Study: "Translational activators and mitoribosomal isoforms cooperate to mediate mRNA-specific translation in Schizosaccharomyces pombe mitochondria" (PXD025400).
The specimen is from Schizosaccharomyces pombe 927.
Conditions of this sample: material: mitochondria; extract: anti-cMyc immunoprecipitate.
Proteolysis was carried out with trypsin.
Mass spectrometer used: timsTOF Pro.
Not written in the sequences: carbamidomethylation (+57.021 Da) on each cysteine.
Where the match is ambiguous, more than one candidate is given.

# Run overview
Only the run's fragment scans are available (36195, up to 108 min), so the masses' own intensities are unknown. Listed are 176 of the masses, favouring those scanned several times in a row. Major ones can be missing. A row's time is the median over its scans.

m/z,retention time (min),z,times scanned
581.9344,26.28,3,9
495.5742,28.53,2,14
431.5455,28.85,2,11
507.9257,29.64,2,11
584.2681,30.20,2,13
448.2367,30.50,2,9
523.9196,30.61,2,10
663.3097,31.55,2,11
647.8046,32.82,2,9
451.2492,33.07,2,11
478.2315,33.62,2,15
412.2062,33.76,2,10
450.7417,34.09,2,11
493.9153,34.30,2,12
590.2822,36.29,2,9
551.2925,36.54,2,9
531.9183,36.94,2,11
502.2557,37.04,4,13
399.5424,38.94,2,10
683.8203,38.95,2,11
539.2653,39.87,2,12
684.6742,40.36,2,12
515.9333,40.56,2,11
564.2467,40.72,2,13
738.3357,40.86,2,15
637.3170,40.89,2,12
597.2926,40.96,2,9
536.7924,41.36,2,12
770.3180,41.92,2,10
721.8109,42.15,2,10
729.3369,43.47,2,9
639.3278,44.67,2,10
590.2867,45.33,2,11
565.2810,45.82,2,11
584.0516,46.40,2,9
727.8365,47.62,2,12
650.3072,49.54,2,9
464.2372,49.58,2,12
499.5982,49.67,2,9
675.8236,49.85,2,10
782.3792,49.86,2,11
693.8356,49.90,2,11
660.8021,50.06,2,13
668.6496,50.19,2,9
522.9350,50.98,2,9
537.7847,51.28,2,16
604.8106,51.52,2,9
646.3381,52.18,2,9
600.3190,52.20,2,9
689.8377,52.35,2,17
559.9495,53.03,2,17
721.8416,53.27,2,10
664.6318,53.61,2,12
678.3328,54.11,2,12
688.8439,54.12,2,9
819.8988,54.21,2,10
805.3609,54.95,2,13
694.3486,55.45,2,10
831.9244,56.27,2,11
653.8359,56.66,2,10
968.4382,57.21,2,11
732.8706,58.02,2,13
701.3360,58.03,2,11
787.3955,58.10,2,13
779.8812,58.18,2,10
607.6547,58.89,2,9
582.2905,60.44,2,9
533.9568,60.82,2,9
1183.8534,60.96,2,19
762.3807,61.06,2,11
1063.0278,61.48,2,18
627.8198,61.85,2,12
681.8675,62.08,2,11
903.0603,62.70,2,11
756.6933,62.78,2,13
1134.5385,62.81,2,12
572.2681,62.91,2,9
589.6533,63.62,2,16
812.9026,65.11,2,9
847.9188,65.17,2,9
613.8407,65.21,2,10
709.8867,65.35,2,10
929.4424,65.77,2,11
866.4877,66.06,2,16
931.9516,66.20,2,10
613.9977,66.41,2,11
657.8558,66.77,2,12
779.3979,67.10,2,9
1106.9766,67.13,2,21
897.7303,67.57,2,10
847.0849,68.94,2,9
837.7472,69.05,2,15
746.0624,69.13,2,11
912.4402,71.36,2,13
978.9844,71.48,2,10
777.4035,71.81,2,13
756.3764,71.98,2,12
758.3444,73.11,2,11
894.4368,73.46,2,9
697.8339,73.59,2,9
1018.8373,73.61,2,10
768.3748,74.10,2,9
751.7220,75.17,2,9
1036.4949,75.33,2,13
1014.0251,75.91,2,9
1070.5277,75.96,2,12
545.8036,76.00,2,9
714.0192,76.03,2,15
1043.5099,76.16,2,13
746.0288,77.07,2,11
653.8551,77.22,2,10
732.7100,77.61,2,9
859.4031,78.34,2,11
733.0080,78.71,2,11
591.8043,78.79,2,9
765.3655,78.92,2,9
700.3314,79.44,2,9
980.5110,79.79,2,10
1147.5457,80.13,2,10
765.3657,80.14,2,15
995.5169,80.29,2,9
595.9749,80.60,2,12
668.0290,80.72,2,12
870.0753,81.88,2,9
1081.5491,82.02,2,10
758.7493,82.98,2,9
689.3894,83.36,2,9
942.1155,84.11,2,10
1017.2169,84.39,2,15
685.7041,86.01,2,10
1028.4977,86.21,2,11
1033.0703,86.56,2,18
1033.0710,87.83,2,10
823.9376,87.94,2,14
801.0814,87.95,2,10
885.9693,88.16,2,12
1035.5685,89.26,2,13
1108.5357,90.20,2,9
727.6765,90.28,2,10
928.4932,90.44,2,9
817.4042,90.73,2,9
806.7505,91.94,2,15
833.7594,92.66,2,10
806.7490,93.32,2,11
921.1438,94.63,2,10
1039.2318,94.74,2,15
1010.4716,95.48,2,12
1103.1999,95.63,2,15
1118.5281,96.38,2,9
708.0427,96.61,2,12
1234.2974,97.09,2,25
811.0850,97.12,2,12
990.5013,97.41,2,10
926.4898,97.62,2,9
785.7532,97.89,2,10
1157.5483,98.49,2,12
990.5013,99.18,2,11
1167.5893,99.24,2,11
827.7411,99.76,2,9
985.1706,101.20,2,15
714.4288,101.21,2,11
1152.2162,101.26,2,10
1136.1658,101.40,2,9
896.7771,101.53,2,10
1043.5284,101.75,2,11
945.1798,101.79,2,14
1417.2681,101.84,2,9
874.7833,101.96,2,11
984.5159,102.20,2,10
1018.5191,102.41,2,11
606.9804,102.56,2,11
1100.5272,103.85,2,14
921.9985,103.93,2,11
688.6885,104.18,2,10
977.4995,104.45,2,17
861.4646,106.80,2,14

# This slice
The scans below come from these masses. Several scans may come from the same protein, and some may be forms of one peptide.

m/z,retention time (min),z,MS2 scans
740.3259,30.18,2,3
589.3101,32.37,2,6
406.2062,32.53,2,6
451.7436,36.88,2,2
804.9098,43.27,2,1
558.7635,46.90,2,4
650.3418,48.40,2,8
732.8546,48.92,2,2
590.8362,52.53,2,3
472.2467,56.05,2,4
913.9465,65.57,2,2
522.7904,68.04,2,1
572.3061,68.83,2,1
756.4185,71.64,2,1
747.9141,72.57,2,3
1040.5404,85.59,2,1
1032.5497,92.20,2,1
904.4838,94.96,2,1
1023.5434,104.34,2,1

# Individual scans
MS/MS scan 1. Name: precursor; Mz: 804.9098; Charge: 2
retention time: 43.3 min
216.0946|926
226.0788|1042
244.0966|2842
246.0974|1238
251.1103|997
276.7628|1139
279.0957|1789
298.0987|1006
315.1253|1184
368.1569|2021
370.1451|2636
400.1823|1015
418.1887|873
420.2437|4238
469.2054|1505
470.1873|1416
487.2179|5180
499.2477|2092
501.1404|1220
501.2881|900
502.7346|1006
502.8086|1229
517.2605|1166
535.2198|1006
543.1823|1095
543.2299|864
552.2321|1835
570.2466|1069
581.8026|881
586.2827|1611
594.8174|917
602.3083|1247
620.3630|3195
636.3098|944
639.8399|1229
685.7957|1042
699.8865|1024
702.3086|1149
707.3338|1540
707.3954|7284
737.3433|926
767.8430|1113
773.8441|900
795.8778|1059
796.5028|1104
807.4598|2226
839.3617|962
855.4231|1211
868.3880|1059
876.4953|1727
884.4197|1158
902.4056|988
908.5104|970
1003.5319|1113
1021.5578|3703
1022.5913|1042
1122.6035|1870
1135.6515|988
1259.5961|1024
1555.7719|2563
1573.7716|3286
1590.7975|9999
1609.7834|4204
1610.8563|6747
Fragment assignments: [(420.2437, "y4"), (620.3630, "y6 +TV"), (707.3954, "y7 +S"), (1021.5578, "y10 +NTV"), (1122.6035, "y11 +T"), (244.0966, "b2 +QD"), (315.1253, "b3 +A"), (487.2179, "b5 +AT"), (702.3086, "b7 +TN"), (1003.5319, "y10-H2O"), (226.0788, "b2-H2O"), (298.0987, "b3-NH3"), (368.1569, "b4-H2O"), (469.2054, "b5-H2O"), (470.1873, "b5-NH3"), (570.2466, "b6-H2O"), (884.4197, "b9-H2O"), (1259.5961, "b13-NH3"), (216.0946, "a2")]
Ranking:
1. QDAATTNTVSTVSVSK (confident, 99%)
Source protein: Vacuolar membrane amino acid uptake transporter fnx2 (fnx2, O59726)

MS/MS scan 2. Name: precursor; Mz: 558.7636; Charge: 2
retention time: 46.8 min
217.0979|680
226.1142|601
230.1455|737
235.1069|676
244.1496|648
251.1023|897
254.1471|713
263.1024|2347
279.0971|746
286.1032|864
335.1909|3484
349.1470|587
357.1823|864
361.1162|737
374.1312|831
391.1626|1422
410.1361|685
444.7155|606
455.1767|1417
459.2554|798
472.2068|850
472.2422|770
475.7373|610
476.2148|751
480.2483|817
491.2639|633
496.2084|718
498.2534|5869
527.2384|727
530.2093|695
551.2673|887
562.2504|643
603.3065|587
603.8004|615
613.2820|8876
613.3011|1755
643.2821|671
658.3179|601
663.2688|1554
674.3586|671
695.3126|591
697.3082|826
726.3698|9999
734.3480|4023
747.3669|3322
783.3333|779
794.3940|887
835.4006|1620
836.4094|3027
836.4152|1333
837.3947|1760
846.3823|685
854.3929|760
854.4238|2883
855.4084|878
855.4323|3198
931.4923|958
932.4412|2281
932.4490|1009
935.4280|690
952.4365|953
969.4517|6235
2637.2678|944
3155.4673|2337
Fragment assignments: [(335.1909, "y3 +STK"), (498.2534, "y4 +Y"), (613.2820, "y5 +D"), (726.3698, "y6 +I"), (854.4238, "y7 +Q"), (969.4517, "y8 +D"), (263.1024, "b2 +FD"), (391.1626, "b3 +Q"), (230.1455, "y2-H2O"), (480.2483, "y4-H2O"), (836.4152, "y7-H2O"), (837.3947, "y7-NH3"), (952.4365, "y8-NH3"), (374.1312, "b3-NH3"), (235.1069, "a2"), (251.1023, "int. YS"), (279.0971, "int. DY"), (472.2068, "int. DQID")]
Ranking:
1. FDQIDYSTK (confident, 99%)
Source protein: Respiratory supercomplex factor 2 homolog C1565.01 (rcf2, Q9P3B2)

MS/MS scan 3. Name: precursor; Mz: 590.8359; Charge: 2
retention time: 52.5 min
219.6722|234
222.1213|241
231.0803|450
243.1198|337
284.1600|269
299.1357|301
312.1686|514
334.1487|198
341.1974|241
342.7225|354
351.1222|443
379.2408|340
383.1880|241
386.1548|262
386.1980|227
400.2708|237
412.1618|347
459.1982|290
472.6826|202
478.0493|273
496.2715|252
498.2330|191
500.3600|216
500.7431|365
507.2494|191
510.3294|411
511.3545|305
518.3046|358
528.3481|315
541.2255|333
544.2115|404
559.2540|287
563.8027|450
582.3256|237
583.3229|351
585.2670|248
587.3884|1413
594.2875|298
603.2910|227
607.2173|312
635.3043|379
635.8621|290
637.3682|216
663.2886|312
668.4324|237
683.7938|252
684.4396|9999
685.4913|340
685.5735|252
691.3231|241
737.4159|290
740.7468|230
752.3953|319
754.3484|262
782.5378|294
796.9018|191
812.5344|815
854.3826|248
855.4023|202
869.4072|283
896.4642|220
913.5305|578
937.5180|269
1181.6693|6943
Fragment assignments: -
Ranking: none found

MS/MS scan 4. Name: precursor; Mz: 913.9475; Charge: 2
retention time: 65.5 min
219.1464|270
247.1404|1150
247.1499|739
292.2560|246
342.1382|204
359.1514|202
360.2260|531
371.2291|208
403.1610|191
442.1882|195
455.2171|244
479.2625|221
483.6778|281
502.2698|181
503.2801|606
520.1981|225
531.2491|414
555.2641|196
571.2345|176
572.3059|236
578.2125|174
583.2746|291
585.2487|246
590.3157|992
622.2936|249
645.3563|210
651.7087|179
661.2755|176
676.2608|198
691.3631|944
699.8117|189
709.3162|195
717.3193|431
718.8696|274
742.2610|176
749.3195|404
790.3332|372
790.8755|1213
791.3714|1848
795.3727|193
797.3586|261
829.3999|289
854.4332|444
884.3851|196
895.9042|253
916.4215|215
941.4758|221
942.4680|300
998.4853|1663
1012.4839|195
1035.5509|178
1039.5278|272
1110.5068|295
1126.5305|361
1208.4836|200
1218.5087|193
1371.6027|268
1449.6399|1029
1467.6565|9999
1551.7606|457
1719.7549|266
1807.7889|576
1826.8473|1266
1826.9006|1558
Fragment assignments: [(503.2801, "y4"), (590.3157, "y5 +S"), (691.3631, "y6 +T"), (854.4332, "y7 +Y"), (941.4758, "y8 +S"), (998.4853, "y9 +G"), (1126.5305, "y10 +Q"), (1467.6565, "y13 +PDE"), (790.8755, "y14++ +L"), (247.1404, "b2 +VF"), (360.2260, "b3 +L"), (572.3059, "b5 +PD"), (829.3999, "b7 +EQ"), (371.2291, "y3-H2O"), (555.2641, "y10-NH3++"), (1449.6399, "y13-H2O"), (219.1464, "a2"), (791.3714, "y14++ M+1")]
Ranking:
1. VFLPDEQGSYTSNEIK (confident, 99%)
Source protein: DNA-directed RNA polymerase I subunit rpa34 (rpa34, Q9USZ4)

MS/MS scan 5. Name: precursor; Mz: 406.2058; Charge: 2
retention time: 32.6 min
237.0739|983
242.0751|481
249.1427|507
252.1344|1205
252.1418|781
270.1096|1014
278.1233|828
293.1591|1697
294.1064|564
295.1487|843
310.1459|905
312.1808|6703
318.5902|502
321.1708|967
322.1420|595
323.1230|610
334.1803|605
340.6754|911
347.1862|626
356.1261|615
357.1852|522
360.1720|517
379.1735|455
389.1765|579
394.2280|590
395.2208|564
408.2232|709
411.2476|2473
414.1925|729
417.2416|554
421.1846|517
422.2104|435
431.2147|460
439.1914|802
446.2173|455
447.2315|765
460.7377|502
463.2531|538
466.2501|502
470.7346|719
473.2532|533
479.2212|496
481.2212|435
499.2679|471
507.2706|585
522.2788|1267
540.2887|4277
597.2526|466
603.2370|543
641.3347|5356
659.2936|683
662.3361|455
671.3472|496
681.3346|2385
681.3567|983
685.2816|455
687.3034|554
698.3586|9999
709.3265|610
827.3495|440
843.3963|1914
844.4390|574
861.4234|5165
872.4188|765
Fragment assignments: -
Ranking: unknown

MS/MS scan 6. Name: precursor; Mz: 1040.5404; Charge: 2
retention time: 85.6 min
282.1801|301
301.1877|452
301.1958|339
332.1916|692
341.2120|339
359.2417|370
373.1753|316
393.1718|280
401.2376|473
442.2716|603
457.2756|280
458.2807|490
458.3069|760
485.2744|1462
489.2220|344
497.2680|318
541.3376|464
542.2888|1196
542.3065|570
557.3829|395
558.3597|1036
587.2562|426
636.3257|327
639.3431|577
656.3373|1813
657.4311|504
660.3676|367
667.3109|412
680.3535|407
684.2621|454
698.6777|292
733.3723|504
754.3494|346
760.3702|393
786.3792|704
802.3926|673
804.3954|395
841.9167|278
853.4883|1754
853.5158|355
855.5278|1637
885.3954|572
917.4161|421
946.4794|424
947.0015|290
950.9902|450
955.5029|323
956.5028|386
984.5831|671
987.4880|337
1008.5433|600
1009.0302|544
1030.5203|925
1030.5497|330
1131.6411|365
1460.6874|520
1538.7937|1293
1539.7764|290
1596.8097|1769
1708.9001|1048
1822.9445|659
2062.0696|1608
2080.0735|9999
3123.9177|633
Fragment assignments: [(332.1916, "y3 +NAK"), (558.3597, "y5 +II"), (657.4311, "y6 +V"), (855.5278, "y8 +PT"), (984.5831, "y9 +E"), (1131.6411, "y10 +F"), (1538.7937, "y13 +PM(ox)Y"), (1708.9001, "y15 +LG"), (1822.9445, "y16 +N"), (955.5029, "y17++ +S"), (485.2744, "b5"), (542.2888, "b6 +G"), (639.3431, "b7 +P"), (786.3792, "b8 +M(ox)"), (541.3376, "y5-NH3"), (946.4794, "y17-H2O++"), (457.2756, "a5"), (1008.5433, "precursor-CH4SO++"), (2080.0735, "precursor")]
Ranking:
1. VASNLGPM(ox)YFEPTVIINAK (confident, 99%)
Source protein: Succinate-semialdehyde dehydrogenase [NADP(+)] 1 (ssd1, Q9US47)

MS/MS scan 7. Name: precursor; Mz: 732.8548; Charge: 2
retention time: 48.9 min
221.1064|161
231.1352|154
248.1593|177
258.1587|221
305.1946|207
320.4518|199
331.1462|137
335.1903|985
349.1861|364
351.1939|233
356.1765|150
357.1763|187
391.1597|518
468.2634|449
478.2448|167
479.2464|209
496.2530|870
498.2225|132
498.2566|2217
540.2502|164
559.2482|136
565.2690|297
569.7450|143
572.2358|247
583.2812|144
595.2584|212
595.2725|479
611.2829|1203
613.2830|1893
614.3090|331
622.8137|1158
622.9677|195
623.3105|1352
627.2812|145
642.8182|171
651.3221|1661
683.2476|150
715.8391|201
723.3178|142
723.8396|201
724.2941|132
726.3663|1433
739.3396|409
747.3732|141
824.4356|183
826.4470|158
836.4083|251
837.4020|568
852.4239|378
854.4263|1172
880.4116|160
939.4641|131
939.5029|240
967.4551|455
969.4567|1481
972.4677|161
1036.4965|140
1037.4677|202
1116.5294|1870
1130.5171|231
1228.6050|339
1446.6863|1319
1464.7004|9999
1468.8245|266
Against scan 2, the neutral mass is about 348.18 Da heavier. Shared peaks include scan 2's y3, y4, y5, y6, y7 and y8. Shifted by that mass: scan 2's b2 to 611.2829 (b5 here), b3 to 739.3396 (b6 here).
Fragment assignments: [(248.1593, "y2 +TK"), (335.1903, "y3 +S"), (498.2566, "y4 +Y"), (613.2830, "y5 +D"), (726.3663, "y6 +I"), (854.4263, "y7 +Q"), (969.4567, "y8 +D"), (1116.5294, "y9 +F"), (622.8137, "y10++ +K"), (651.3221, "y11++ +G"), (349.1861, "b3 +YGK"), (496.2530, "b4 +F"), (611.2829, "b5 +D"), (739.3396, "b6 +Q"), (852.4239, "b7 +I"), (967.4551, "b8 +D"), (1130.5171, "b9 +Y"), (231.1352, "y2-NH3"), (595.2725, "y5-H2O"), (836.4083, "y7-H2O"), (837.4020, "y7-NH3"), (642.8182, "y11-NH3++"), (478.2448, "b4-H2O"), (468.2634, "a4"), (824.4356, "a7"), (723.8396, "precursor-H2O++"), (1464.7004, "precursor"), (357.1763, "int. DQI"), (391.1597, "int. FDQ"), (623.3105, "y10++ M+1")]
Ranking:
1. YGKFDQIDYSTK (confident, 99%)
Source protein: Respiratory supercomplex factor 2 homolog C1565.01 (rcf2, Q9P3B2)

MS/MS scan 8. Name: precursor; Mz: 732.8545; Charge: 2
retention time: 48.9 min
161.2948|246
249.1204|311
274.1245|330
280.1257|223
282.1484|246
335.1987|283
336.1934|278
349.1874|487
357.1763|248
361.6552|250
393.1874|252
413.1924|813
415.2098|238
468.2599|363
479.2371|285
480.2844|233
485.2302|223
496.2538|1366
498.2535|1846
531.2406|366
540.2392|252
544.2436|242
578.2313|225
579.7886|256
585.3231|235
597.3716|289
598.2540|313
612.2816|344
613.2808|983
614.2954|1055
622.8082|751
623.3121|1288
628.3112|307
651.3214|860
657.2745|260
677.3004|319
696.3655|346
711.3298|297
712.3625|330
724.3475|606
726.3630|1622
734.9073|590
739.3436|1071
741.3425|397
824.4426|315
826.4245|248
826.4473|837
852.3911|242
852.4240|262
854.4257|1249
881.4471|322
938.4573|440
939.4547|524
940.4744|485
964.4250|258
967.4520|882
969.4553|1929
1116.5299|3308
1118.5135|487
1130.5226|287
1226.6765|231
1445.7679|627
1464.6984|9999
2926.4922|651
The same precursor as scan 7 and at about the same time. The peaks in common include that scan's y4, y5, y6, y7, y8, y9, y10++ and y11++.
Fragment assignments: [(335.1987, "y3 +STK"), (498.2535, "y4 +Y"), (613.2808, "y5 +D"), (726.3630, "y6 +I"), (854.4257, "y7 +Q"), (969.4553, "y8 +D"), (485.2302, "y8++"), (1116.5299, "y9 +F"), (622.8082, "y10++ +K"), (651.3214, "y11++ +G"), (349.1874, "b3 +YGK"), (496.2538, "b4 +F"), (739.3436, "b6 +DQ"), (852.4240, "b7 +I"), (967.4520, "b8 +D"), (1130.5226, "b9 +Y"), (614.2954, "y10-NH3++"), (479.2371, "b4-NH3"), (361.6552, "b6-NH3++"), (468.2599, "a4"), (939.4547, "a8"), (724.3475, "precursor-NH3++"), (1464.6984, "precursor"), (357.1763, "int. DQI")]
Ranking:
1. YGKFDQIDYSTK (confident, 99%)
Source protein: Respiratory supercomplex factor 2 homolog C1565.01 (rcf2, Q9P3B2)

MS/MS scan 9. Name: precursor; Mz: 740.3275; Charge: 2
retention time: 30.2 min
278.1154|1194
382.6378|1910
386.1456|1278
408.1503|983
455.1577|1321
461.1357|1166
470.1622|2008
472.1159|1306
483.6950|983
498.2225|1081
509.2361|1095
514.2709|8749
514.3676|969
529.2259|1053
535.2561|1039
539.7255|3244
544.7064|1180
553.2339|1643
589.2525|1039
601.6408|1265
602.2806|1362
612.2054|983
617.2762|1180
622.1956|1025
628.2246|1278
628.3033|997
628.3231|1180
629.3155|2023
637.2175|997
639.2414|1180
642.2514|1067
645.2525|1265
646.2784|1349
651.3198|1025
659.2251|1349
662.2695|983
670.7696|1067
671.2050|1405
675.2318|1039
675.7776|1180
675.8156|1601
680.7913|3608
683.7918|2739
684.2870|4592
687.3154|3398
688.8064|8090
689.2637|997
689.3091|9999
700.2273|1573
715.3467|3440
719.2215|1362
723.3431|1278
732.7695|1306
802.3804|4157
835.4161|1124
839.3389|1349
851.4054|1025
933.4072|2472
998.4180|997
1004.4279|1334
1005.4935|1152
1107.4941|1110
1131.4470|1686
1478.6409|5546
Fragment assignments: [(514.2709, "y4"), (628.3231, "y5 +N"), (715.3467, "y6 +S"), (802.3804, "y7 +S"), (933.4072, "y8 +M"), (1107.4941, "y10 +SS"), (683.7918, "y13++ +SGD"), (529.2259, "b6-H2O")]
Ranking:
1. ISGDSSMSSNPQNR (confident, 99%)
Source protein: Succinate-semialdehyde dehydrogenase [NADP(+)] 1 (ssd1, Q9US47)

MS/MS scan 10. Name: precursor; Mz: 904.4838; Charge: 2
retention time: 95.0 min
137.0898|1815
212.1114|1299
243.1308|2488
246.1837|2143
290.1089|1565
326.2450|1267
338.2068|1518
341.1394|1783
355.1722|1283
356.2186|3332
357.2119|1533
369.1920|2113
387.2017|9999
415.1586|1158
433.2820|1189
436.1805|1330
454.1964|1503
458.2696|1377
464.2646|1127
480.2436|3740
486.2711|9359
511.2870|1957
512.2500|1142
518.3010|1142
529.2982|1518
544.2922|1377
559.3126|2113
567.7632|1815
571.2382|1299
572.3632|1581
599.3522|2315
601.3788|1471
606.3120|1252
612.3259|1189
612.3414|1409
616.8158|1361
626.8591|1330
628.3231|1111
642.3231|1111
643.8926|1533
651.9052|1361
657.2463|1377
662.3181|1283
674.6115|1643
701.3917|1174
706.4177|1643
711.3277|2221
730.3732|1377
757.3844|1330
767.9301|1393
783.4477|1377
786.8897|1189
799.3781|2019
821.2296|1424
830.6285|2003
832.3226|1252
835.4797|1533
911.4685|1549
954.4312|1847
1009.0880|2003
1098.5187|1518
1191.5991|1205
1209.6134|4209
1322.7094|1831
Fragment assignments: [(480.2436, "y4"), (706.4177, "y6 +II"), (1209.6134, "y13"), (1322.7094, "y14 +I"), (767.9301, "y16++ +LV"), (387.2017, "b3 +SWL"), (486.2711, "b4 +V"), (599.3522, "b5 +I"), (1191.5991, "y13-H2O"), (369.1920, "b3-H2O"), (326.2450, "int. LVI"), (357.2119, "int. VIGS")]
Ranking:
1. SWLVIGSGSGASIIFADK (fairly confident, 90%)
Source protein: Respiratory supercomplex factor 2 homolog C1565.01 (rcf2, Q9P3B2)

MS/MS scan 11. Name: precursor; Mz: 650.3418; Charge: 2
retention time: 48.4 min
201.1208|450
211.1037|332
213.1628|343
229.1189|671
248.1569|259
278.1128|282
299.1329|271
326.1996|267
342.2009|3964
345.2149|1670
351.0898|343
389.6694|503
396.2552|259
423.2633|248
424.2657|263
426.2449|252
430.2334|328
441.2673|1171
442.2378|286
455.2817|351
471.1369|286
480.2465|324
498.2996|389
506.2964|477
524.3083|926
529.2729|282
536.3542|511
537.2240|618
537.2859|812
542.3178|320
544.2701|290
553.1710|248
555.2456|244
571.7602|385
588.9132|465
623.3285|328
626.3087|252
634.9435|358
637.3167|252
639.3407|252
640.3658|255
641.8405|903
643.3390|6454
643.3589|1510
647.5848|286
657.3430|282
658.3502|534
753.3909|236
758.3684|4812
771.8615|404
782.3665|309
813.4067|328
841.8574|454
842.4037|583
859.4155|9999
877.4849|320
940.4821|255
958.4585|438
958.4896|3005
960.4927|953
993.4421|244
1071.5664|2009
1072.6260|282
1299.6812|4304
Fragment assignments: [(248.1569, "y2 +TK"), (345.2149, "y3 +P"), (643.3390, "y6 +PSN"), (758.3684, "y7 +D"), (859.4155, "y8 +T"), (958.4896, "y9 +V"), (1071.5664, "y10 +L"), (229.1189, "b2 +EV"), (342.2009, "b3 +L"), (441.2673, "b4 +V"), (542.3178, "b5 +T"), (657.3430, "b6 +D"), (626.3087, "y6-NH3"), (940.4821, "y9-H2O"), (211.1037, "b2-H2O"), (423.2633, "b4-H2O"), (524.3083, "b5-H2O"), (639.3407, "b6-H2O"), (201.1208, "a2"), (1299.6812, "precursor"), (299.1329, "int. PSN")]
Ranking:
1. EVLVTDPSNPTK (confident, 99%)
Source protein: Respiratory supercomplex factor 2 homolog C1565.01 (rcf2, Q9P3B2)

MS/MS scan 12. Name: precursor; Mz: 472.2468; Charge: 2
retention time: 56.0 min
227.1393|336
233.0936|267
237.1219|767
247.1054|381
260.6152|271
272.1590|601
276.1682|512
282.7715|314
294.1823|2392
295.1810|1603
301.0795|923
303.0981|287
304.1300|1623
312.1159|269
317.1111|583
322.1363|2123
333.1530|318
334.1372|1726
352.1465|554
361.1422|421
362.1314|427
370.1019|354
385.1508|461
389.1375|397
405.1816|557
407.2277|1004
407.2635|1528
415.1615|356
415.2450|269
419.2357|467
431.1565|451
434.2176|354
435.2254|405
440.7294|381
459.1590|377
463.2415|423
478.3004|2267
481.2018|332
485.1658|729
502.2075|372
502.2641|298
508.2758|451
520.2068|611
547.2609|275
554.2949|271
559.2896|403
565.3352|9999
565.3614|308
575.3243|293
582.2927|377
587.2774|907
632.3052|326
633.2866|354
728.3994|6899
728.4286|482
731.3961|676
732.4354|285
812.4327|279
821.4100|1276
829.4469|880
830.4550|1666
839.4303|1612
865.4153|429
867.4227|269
Fragment assignments: [(294.1823, "y2 +FK"), (407.2635, "y3 +L"), (478.3004, "y4 +A"), (565.3352, "y5 +S"), (728.3994, "y6 +Y"), (829.4469, "y7 +T"), (362.1314, "b3-NH3"), (520.2068, "b5-NH3"), (632.3052, "b6-H2O"), (633.2866, "b6-NH3"), (463.2415, "precursor-H2O++"), (272.1590, "int. SAL"), (435.2254, "int. YSAL")]
Ranking:
1. NTYSALFK (confident, 99%)
Source protein: Respiratory supercomplex factor 2 homolog C1565.01 (rcf2, Q9P3B2)

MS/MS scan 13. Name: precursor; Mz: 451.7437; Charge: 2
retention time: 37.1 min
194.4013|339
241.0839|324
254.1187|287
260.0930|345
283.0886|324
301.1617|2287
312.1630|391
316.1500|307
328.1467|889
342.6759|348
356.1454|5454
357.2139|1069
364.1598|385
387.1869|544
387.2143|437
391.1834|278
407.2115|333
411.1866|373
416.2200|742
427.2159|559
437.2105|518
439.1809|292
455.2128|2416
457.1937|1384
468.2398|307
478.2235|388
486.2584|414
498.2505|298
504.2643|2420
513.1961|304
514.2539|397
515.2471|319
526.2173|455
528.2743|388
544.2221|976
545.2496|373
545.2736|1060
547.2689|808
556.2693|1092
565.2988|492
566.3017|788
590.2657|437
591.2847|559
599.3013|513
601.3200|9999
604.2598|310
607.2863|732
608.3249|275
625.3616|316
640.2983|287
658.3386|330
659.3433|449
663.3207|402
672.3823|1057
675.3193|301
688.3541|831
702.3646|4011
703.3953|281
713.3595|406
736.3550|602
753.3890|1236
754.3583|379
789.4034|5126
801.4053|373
Fragment assignments: [(504.2643, "y4"), (601.3200, "y5 +P"), (301.1617, "y5++"), (702.3646, "y6 +T"), (789.4034, "y7 +S"), (528.2743, "b5"), (357.2139, "y3-H2O"), (486.2584, "y4-H2O"), (342.6759, "y6-H2O++"), (356.1454, "int. PEE"), (455.2128, "int. PEEV"), (457.1937, "int. TPEE")]
Ranking:
1. LSTPEEVK (confident, 99%)
Source protein: Respiratory supercomplex factor 2 homolog C1565.01 (rcf2, Q9P3B2)

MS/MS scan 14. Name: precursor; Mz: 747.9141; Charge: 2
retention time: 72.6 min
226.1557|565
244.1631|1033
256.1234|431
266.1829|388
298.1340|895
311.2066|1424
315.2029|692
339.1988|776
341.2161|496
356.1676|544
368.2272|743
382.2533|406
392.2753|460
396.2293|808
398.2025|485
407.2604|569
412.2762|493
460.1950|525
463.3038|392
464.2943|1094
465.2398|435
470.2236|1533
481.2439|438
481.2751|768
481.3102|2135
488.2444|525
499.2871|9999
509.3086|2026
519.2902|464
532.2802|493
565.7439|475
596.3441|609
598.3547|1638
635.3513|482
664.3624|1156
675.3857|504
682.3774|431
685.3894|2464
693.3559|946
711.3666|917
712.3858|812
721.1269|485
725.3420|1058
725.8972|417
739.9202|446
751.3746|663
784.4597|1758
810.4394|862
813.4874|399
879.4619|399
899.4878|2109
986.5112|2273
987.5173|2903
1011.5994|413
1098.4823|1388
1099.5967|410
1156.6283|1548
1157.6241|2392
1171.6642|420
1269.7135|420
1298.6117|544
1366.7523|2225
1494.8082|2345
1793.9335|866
Fragment assignments: [(244.1631, "y2 +PK"), (315.2029, "y3 +A"), (499.2871, "y5 +PS"), (598.3547, "y6 +V"), (685.3894, "y7 +S"), (784.4597, "y8 +V"), (899.4878, "y9 +D"), (986.5112, "y10 +S"), (1099.5967, "y11 +L"), (1156.6283, "y12 +G"), (1269.7135, "y13 +L"), (635.3513, "y13++"), (1366.7523, "y14 +P"), (712.3858, "y15++ +G"), (339.1988, "b4"), (396.2293, "b5 +G"), (509.3086, "b6 +L"), (596.3441, "b7 +S"), (711.3666, "b8 +D"), (810.4394, "b9 +V"), (226.1557, "y2-H2O"), (481.2751, "y5-H2O"), (693.3559, "b8-H2O"), (879.4619, "b10-H2O"), (311.2066, "a4"), (368.2272, "a5"), (481.3102, "a6"), (1494.8082, "precursor")]
Ranking:
1. AGPLGLSDVSVPSAPK (confident, 99%)
Source protein: Monothiol glutaredoxin-3 (grx3, Q9Y7N3)

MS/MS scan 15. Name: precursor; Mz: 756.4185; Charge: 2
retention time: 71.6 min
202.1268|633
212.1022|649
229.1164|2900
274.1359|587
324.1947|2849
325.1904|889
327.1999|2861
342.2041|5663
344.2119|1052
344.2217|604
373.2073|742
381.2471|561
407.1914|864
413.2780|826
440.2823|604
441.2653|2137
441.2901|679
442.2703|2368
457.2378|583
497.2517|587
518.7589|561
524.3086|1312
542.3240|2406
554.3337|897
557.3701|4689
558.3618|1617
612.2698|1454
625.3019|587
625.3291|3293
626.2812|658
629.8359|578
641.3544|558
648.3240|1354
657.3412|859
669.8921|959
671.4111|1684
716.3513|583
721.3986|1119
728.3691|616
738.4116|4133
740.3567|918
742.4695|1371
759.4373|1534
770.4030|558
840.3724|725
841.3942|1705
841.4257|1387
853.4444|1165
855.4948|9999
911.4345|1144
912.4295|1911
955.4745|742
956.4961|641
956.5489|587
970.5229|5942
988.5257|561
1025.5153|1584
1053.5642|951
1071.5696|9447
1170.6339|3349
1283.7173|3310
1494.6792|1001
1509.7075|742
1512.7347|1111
Against scan 11, this peptide measures about 212.15 Da heavier. Shared peaks include scan 11's b2, b3, b4, b5 and b6. Shifted by that mass: that scan's y3 to 557.3701 (y5 here), y6 to 855.4948 (y8 here), y7 to 970.5229 (y9 here), y8 to 1071.5696 (y10 here), y9 to 1170.6339 (y11 here).
Fragment assignments: [(557.3701, "y5"), (671.4111, "y6 +N"), (855.4948, "y8 +PS"), (970.5229, "y9 +D"), (1071.5696, "y10 +T"), (1170.6339, "y11 +V"), (1283.7173, "y12 +L"), (229.1164, "b2 +EV"), (342.2041, "b3 +L"), (441.2653, "b4 +V"), (542.3240, "b5 +T"), (657.3412, "b6 +D"), (841.4257, "b8 +PS"), (955.4745, "b9 +N"), (1053.5642, "y10-H2O"), (324.1947, "b3-H2O"), (524.3086, "b5-H2O"), (413.2780, "a4"), (212.1022, "int. NP"), (625.3291, "int. PSNPTK")]
Ranking:
1. EVLVTDPSNPTKLV (confident, 99%)
Source protein: Respiratory supercomplex factor 2 homolog C1565.01 (rcf2, Q9P3B2)

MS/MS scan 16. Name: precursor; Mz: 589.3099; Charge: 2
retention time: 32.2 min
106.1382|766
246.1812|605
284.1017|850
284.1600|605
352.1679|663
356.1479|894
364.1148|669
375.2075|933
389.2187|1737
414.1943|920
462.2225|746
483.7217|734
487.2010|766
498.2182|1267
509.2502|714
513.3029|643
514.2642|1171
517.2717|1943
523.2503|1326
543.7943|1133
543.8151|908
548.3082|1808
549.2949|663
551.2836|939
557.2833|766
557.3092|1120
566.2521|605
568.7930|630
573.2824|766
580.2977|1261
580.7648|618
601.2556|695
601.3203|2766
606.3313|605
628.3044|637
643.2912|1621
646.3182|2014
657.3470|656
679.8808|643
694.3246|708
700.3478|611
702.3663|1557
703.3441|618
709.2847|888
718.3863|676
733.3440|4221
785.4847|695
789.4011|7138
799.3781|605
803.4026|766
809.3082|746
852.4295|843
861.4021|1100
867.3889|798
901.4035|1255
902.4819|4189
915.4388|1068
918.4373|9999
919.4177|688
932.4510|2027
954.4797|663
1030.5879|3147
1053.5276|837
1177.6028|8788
Relative to scan 13, this peptide measures about 275.13 Da heavier. The peaks in common include scan 13's y5, y6 and y7. Shifted by that mass: scan 13's b5 to 803.4026 (b7 here).
Fragment assignments: [(246.1812, "y2 +VK"), (601.3203, "y5 +PEE"), (702.3663, "y6 +T"), (789.4011, "y7 +S"), (902.4819, "y8 +L"), (1030.5879, "y9 +K"), (389.2187, "b3 +M(ox)KL"), (803.4026, "b7"), (932.4510, "b8 +E"), (513.3029, "b5-CH4SO"), (557.3092, "precursor-CH4SO++"), (580.2977, "precursor-H2O++"), (356.1479, "int. PEE")]
Ranking:
1. M(ox)KLSTPEEVK (confident, 99%)
Source protein: Respiratory supercomplex factor 2 homolog C1565.01 (rcf2, Q9P3B2)

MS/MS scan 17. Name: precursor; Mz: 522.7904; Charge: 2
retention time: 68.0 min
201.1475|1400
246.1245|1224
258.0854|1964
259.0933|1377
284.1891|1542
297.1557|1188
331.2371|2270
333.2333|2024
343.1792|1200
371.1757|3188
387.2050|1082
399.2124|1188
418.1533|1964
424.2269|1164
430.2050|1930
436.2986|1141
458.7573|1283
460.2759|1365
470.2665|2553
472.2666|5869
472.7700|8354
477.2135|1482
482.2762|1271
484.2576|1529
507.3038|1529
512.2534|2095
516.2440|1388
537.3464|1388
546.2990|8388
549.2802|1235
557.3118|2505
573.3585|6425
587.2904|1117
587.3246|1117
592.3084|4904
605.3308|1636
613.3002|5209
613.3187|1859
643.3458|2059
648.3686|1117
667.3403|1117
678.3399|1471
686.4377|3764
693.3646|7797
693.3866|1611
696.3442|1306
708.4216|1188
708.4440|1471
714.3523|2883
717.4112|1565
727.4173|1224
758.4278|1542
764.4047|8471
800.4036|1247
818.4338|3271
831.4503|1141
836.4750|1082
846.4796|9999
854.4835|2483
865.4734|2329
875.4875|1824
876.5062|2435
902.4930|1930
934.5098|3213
Fragment assignments: [(331.2371, "y3 +LAK"), (460.2759, "y4 +E"), (573.3585, "y5 +L"), (686.4377, "y6 +L"), (846.4796, "y7 +C"), (472.2666, "y8++ +P"), (714.3523, "b6"), (696.3442, "b6-H2O"), (371.1757, "int. PCL"), (387.2050, "int. CLL"), (484.2576, "int. PCLL"), (516.2440, "int. CLLE"), (613.3002, "int. PCLLE")]
Ranking:
1. TPCLLELAK (confident, 99%)
Source protein: Putative glutathione S-transferase C460.02c (SPBC460.02c, B5BP46)

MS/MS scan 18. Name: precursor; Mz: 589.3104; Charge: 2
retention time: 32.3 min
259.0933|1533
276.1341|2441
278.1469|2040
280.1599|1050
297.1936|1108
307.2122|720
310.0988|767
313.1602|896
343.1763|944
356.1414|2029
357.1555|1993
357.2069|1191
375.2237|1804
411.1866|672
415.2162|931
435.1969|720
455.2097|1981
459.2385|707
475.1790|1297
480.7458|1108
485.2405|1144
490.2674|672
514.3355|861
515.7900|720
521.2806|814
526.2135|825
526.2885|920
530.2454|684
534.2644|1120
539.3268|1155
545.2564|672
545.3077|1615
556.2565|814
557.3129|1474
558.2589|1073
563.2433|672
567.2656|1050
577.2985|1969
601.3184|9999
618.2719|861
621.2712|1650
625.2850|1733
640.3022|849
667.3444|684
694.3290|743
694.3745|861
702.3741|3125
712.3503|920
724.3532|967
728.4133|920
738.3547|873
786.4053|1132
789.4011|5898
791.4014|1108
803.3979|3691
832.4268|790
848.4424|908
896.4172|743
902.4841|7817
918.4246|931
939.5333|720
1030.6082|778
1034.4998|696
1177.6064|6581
Same precursor as scan 16 and at about the same time. Shared peaks include scan 16's b7, y5, y6, y7 and y8.
Fragment assignments: [(375.2237, "y3 +EVK"), (601.3184, "y5 +PE"), (702.3741, "y6 +T"), (789.4011, "y7 +S"), (902.4841, "y8 +L"), (515.7900, "y9++ +K"), (276.1341, "b2 +M(ox)K"), (577.2985, "b5 +LST"), (803.3979, "b7 +PE"), (357.2069, "y3-H2O"), (343.1763, "y6-NH3++"), (557.3129, "precursor-CH4SO++"), (1177.6064, "precursor")]
Ranking:
1. M(ox)KLSTPEEVK (confident, 99%)
Source protein: Respiratory supercomplex factor 2 homolog C1565.01 (rcf2, Q9P3B2)

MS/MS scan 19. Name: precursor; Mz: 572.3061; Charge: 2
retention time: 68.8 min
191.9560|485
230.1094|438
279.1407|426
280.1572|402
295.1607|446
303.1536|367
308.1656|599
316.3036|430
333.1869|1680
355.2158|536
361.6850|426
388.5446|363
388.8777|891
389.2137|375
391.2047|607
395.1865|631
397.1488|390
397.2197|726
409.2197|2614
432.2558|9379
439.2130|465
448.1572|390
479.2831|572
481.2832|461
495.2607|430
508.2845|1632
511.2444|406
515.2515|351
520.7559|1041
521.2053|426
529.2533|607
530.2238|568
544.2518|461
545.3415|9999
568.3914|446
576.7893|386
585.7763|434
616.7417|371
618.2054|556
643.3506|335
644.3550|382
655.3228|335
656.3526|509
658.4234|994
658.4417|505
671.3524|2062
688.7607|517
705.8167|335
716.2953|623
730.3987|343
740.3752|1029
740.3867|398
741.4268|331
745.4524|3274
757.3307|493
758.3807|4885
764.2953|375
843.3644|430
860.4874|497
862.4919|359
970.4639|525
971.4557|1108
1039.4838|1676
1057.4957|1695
Fragment assignments: -
Ranking: unidentified

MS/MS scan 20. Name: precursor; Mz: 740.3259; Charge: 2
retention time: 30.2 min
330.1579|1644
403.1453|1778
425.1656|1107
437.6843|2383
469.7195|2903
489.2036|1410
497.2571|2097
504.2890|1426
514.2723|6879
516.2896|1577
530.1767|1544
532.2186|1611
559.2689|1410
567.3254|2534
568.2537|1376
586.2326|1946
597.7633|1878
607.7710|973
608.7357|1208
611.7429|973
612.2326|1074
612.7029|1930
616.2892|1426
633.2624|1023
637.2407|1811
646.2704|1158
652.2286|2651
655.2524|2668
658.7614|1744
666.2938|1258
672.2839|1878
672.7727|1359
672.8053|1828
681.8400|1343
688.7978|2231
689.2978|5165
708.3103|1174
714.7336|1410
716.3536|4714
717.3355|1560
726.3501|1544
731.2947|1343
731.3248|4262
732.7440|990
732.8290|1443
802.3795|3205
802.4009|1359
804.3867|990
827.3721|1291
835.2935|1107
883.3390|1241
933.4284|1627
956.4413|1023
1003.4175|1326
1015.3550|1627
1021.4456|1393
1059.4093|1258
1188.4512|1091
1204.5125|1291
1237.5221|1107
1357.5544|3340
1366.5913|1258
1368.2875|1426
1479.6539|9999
Same precursor as scan 9 and at about the same time. The peaks in common include that scan's y4, y7 and y8.
Fragment assignments: [(514.2723, "y4"), (802.3795, "y7 +SSN"), (933.4284, "y8 +M"), (1366.5913, "y13"), (1003.4175, "y9-NH3"), (1204.5125, "y11-H2O"), (731.3248, "precursor-H2O++"), (1479.6539, "precursor")]
Ranking:
1. ISGDSSMSSNPQNR (fairly confident, 90%)
Source protein: Succinate-semialdehyde dehydrogenase [NADP(+)] 1 (ssd1, Q9US47)

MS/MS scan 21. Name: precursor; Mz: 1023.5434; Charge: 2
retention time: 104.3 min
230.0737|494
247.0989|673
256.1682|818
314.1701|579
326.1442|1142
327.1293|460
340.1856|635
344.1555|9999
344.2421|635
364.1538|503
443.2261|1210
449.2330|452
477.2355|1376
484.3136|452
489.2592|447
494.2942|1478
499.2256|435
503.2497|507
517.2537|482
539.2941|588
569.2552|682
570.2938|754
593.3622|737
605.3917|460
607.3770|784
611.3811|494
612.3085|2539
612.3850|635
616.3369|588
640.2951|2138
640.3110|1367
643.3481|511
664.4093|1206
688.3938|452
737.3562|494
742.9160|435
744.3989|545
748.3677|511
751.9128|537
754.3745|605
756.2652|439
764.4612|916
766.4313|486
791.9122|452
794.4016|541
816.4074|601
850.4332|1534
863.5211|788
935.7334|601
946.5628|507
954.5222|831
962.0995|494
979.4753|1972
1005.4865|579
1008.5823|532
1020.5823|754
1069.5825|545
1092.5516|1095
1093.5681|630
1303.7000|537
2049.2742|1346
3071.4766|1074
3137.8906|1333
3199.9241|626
Fragment assignments: [(247.0989, "y2 +NN"), (344.1555, "y3 +P"), (443.2261, "y4 +V"), (643.3481, "y6 +VT"), (744.3989, "y7 +T"), (954.5222, "y9 +PL"), (314.1701, "b3 +LEA"), (477.2355, "b4 +Y"), (640.2951, "b5 +Y"), (737.3562, "b6 +P"), (850.4332, "b7 +L"), (979.4753, "b8 +E"), (1092.5516, "b9 +L"), (230.0737, "y2-NH3"), (326.1442, "y3-H2O"), (327.1293, "y3-NH3"), (340.1856, "int. PLE"), (503.2497, "int. YPLE")]
Ranking:
1. LEAYYPLELPLTVTVPNN (confident, 99%)
Source protein: Putative glutathione S-transferase C460.02c (SPBC460.02c, B5BP46)

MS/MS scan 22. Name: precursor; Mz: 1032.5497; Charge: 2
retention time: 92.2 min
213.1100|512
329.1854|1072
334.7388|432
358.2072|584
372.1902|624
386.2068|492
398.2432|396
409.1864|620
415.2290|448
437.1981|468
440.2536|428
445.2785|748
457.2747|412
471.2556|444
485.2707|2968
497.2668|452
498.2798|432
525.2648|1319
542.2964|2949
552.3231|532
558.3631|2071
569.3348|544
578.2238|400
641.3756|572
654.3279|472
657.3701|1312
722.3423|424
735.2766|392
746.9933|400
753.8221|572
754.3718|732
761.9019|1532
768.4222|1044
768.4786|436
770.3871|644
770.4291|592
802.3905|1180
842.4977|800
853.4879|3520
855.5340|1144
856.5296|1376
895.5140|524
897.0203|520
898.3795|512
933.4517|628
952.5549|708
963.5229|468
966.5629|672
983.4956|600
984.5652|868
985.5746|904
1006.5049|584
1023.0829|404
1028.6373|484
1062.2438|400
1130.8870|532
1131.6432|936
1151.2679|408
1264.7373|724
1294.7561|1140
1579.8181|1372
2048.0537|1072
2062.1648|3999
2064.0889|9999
Against scan 6, this peptide measures about 15.98 Da lighter. The peaks in common include that scan's b5, b6, y5, y8, y9 and y10. Shifted by that mass: that scan's b8 to 770.3871.
Fragment assignments: [(445.2785, "y4"), (558.3631, "y5 +I"), (855.5340, "y8 +PTV"), (984.5652, "y9 +E"), (1131.6432, "y10 +F"), (761.9019, "y13++ +PMY"), (1579.8181, "y14 +G"), (372.1902, "b4"), (485.2707, "b5 +L"), (542.2964, "b6 +G"), (770.3871, "b8 +PM"), (933.4517, "b9 +Y"), (966.5629, "y9-H2O"), (525.2648, "b6-NH3"), (457.2747, "a5"), (2064.0889, "precursor"), (386.2068, "int. ASNL"), (985.5746, "y9 M+1")]
Ranking:
1. VASNLGPMYFEPTVIINAK (confident, 99%)
Source protein: Succinate-semialdehyde dehydrogenase [NADP(+)] 1 (ssd1, Q9US47)

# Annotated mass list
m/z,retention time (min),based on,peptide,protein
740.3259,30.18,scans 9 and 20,ISGDSSMSSNPQNR,ssd1
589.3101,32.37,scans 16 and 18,M(ox)KLSTPEEVK,rcf2
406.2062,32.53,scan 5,no label,-
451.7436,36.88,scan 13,LSTPEEVK,rcf2
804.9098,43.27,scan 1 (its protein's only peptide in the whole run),QDAATTNTVSTVSVSK,fnx2 (rests on one peptide)
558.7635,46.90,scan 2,FDQIDYSTK,rcf2
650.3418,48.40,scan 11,EVLVTDPSNPTK,rcf2
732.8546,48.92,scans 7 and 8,YGKFDQIDYSTK,rcf2
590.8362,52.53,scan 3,no label,-
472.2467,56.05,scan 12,NTYSALFK,rcf2
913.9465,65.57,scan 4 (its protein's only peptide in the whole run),VFLPDEQGSYTSNEIK,rpa34 (rests on one peptide)
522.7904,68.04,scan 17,TPCLLELAK,SPBC460.02c
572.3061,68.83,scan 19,no label,-
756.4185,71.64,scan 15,EVLVTDPSNPTKLV,rcf2
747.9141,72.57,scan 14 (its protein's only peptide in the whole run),AGPLGLSDVSVPSAPK,grx3 (rests on one peptide)
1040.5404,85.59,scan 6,VASNLGPM(ox)YFEPTVIINAK,ssd1
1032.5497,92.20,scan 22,VASNLGPMYFEPTVIINAK,ssd1
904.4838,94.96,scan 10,SWLVIGSGSGASIIFADK,rcf2
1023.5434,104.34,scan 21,LEAYYPLELPLTVTVPNN,SPBC460.02c

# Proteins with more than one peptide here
- Scans 2, 7, 8, 10, 11, 12, 13, 15, 16 and 18: 8 peptides of Respiratory supercomplex factor 2 homolog C1565.01 (rcf2, Q9P3B2). These scans cover residues 1-10, 15-22, 54-71, 81-92 and 173-186 of its 242 residues.
- Scans 6, 9, 20 and 22: 2 peptides of Succinate-semialdehyde dehydrogenase [NADP(+)] 1 (ssd1, Q9US47). These scans cover residues 139-152 and 374-392 of its 498 residues.
- Scans 17 and 21: 2 peptides of Putative glutathione S-transferase C460.02c (SPBC460.02c, B5BP46). These scans cover residues 15-23 and 203-220 of its 220 residues.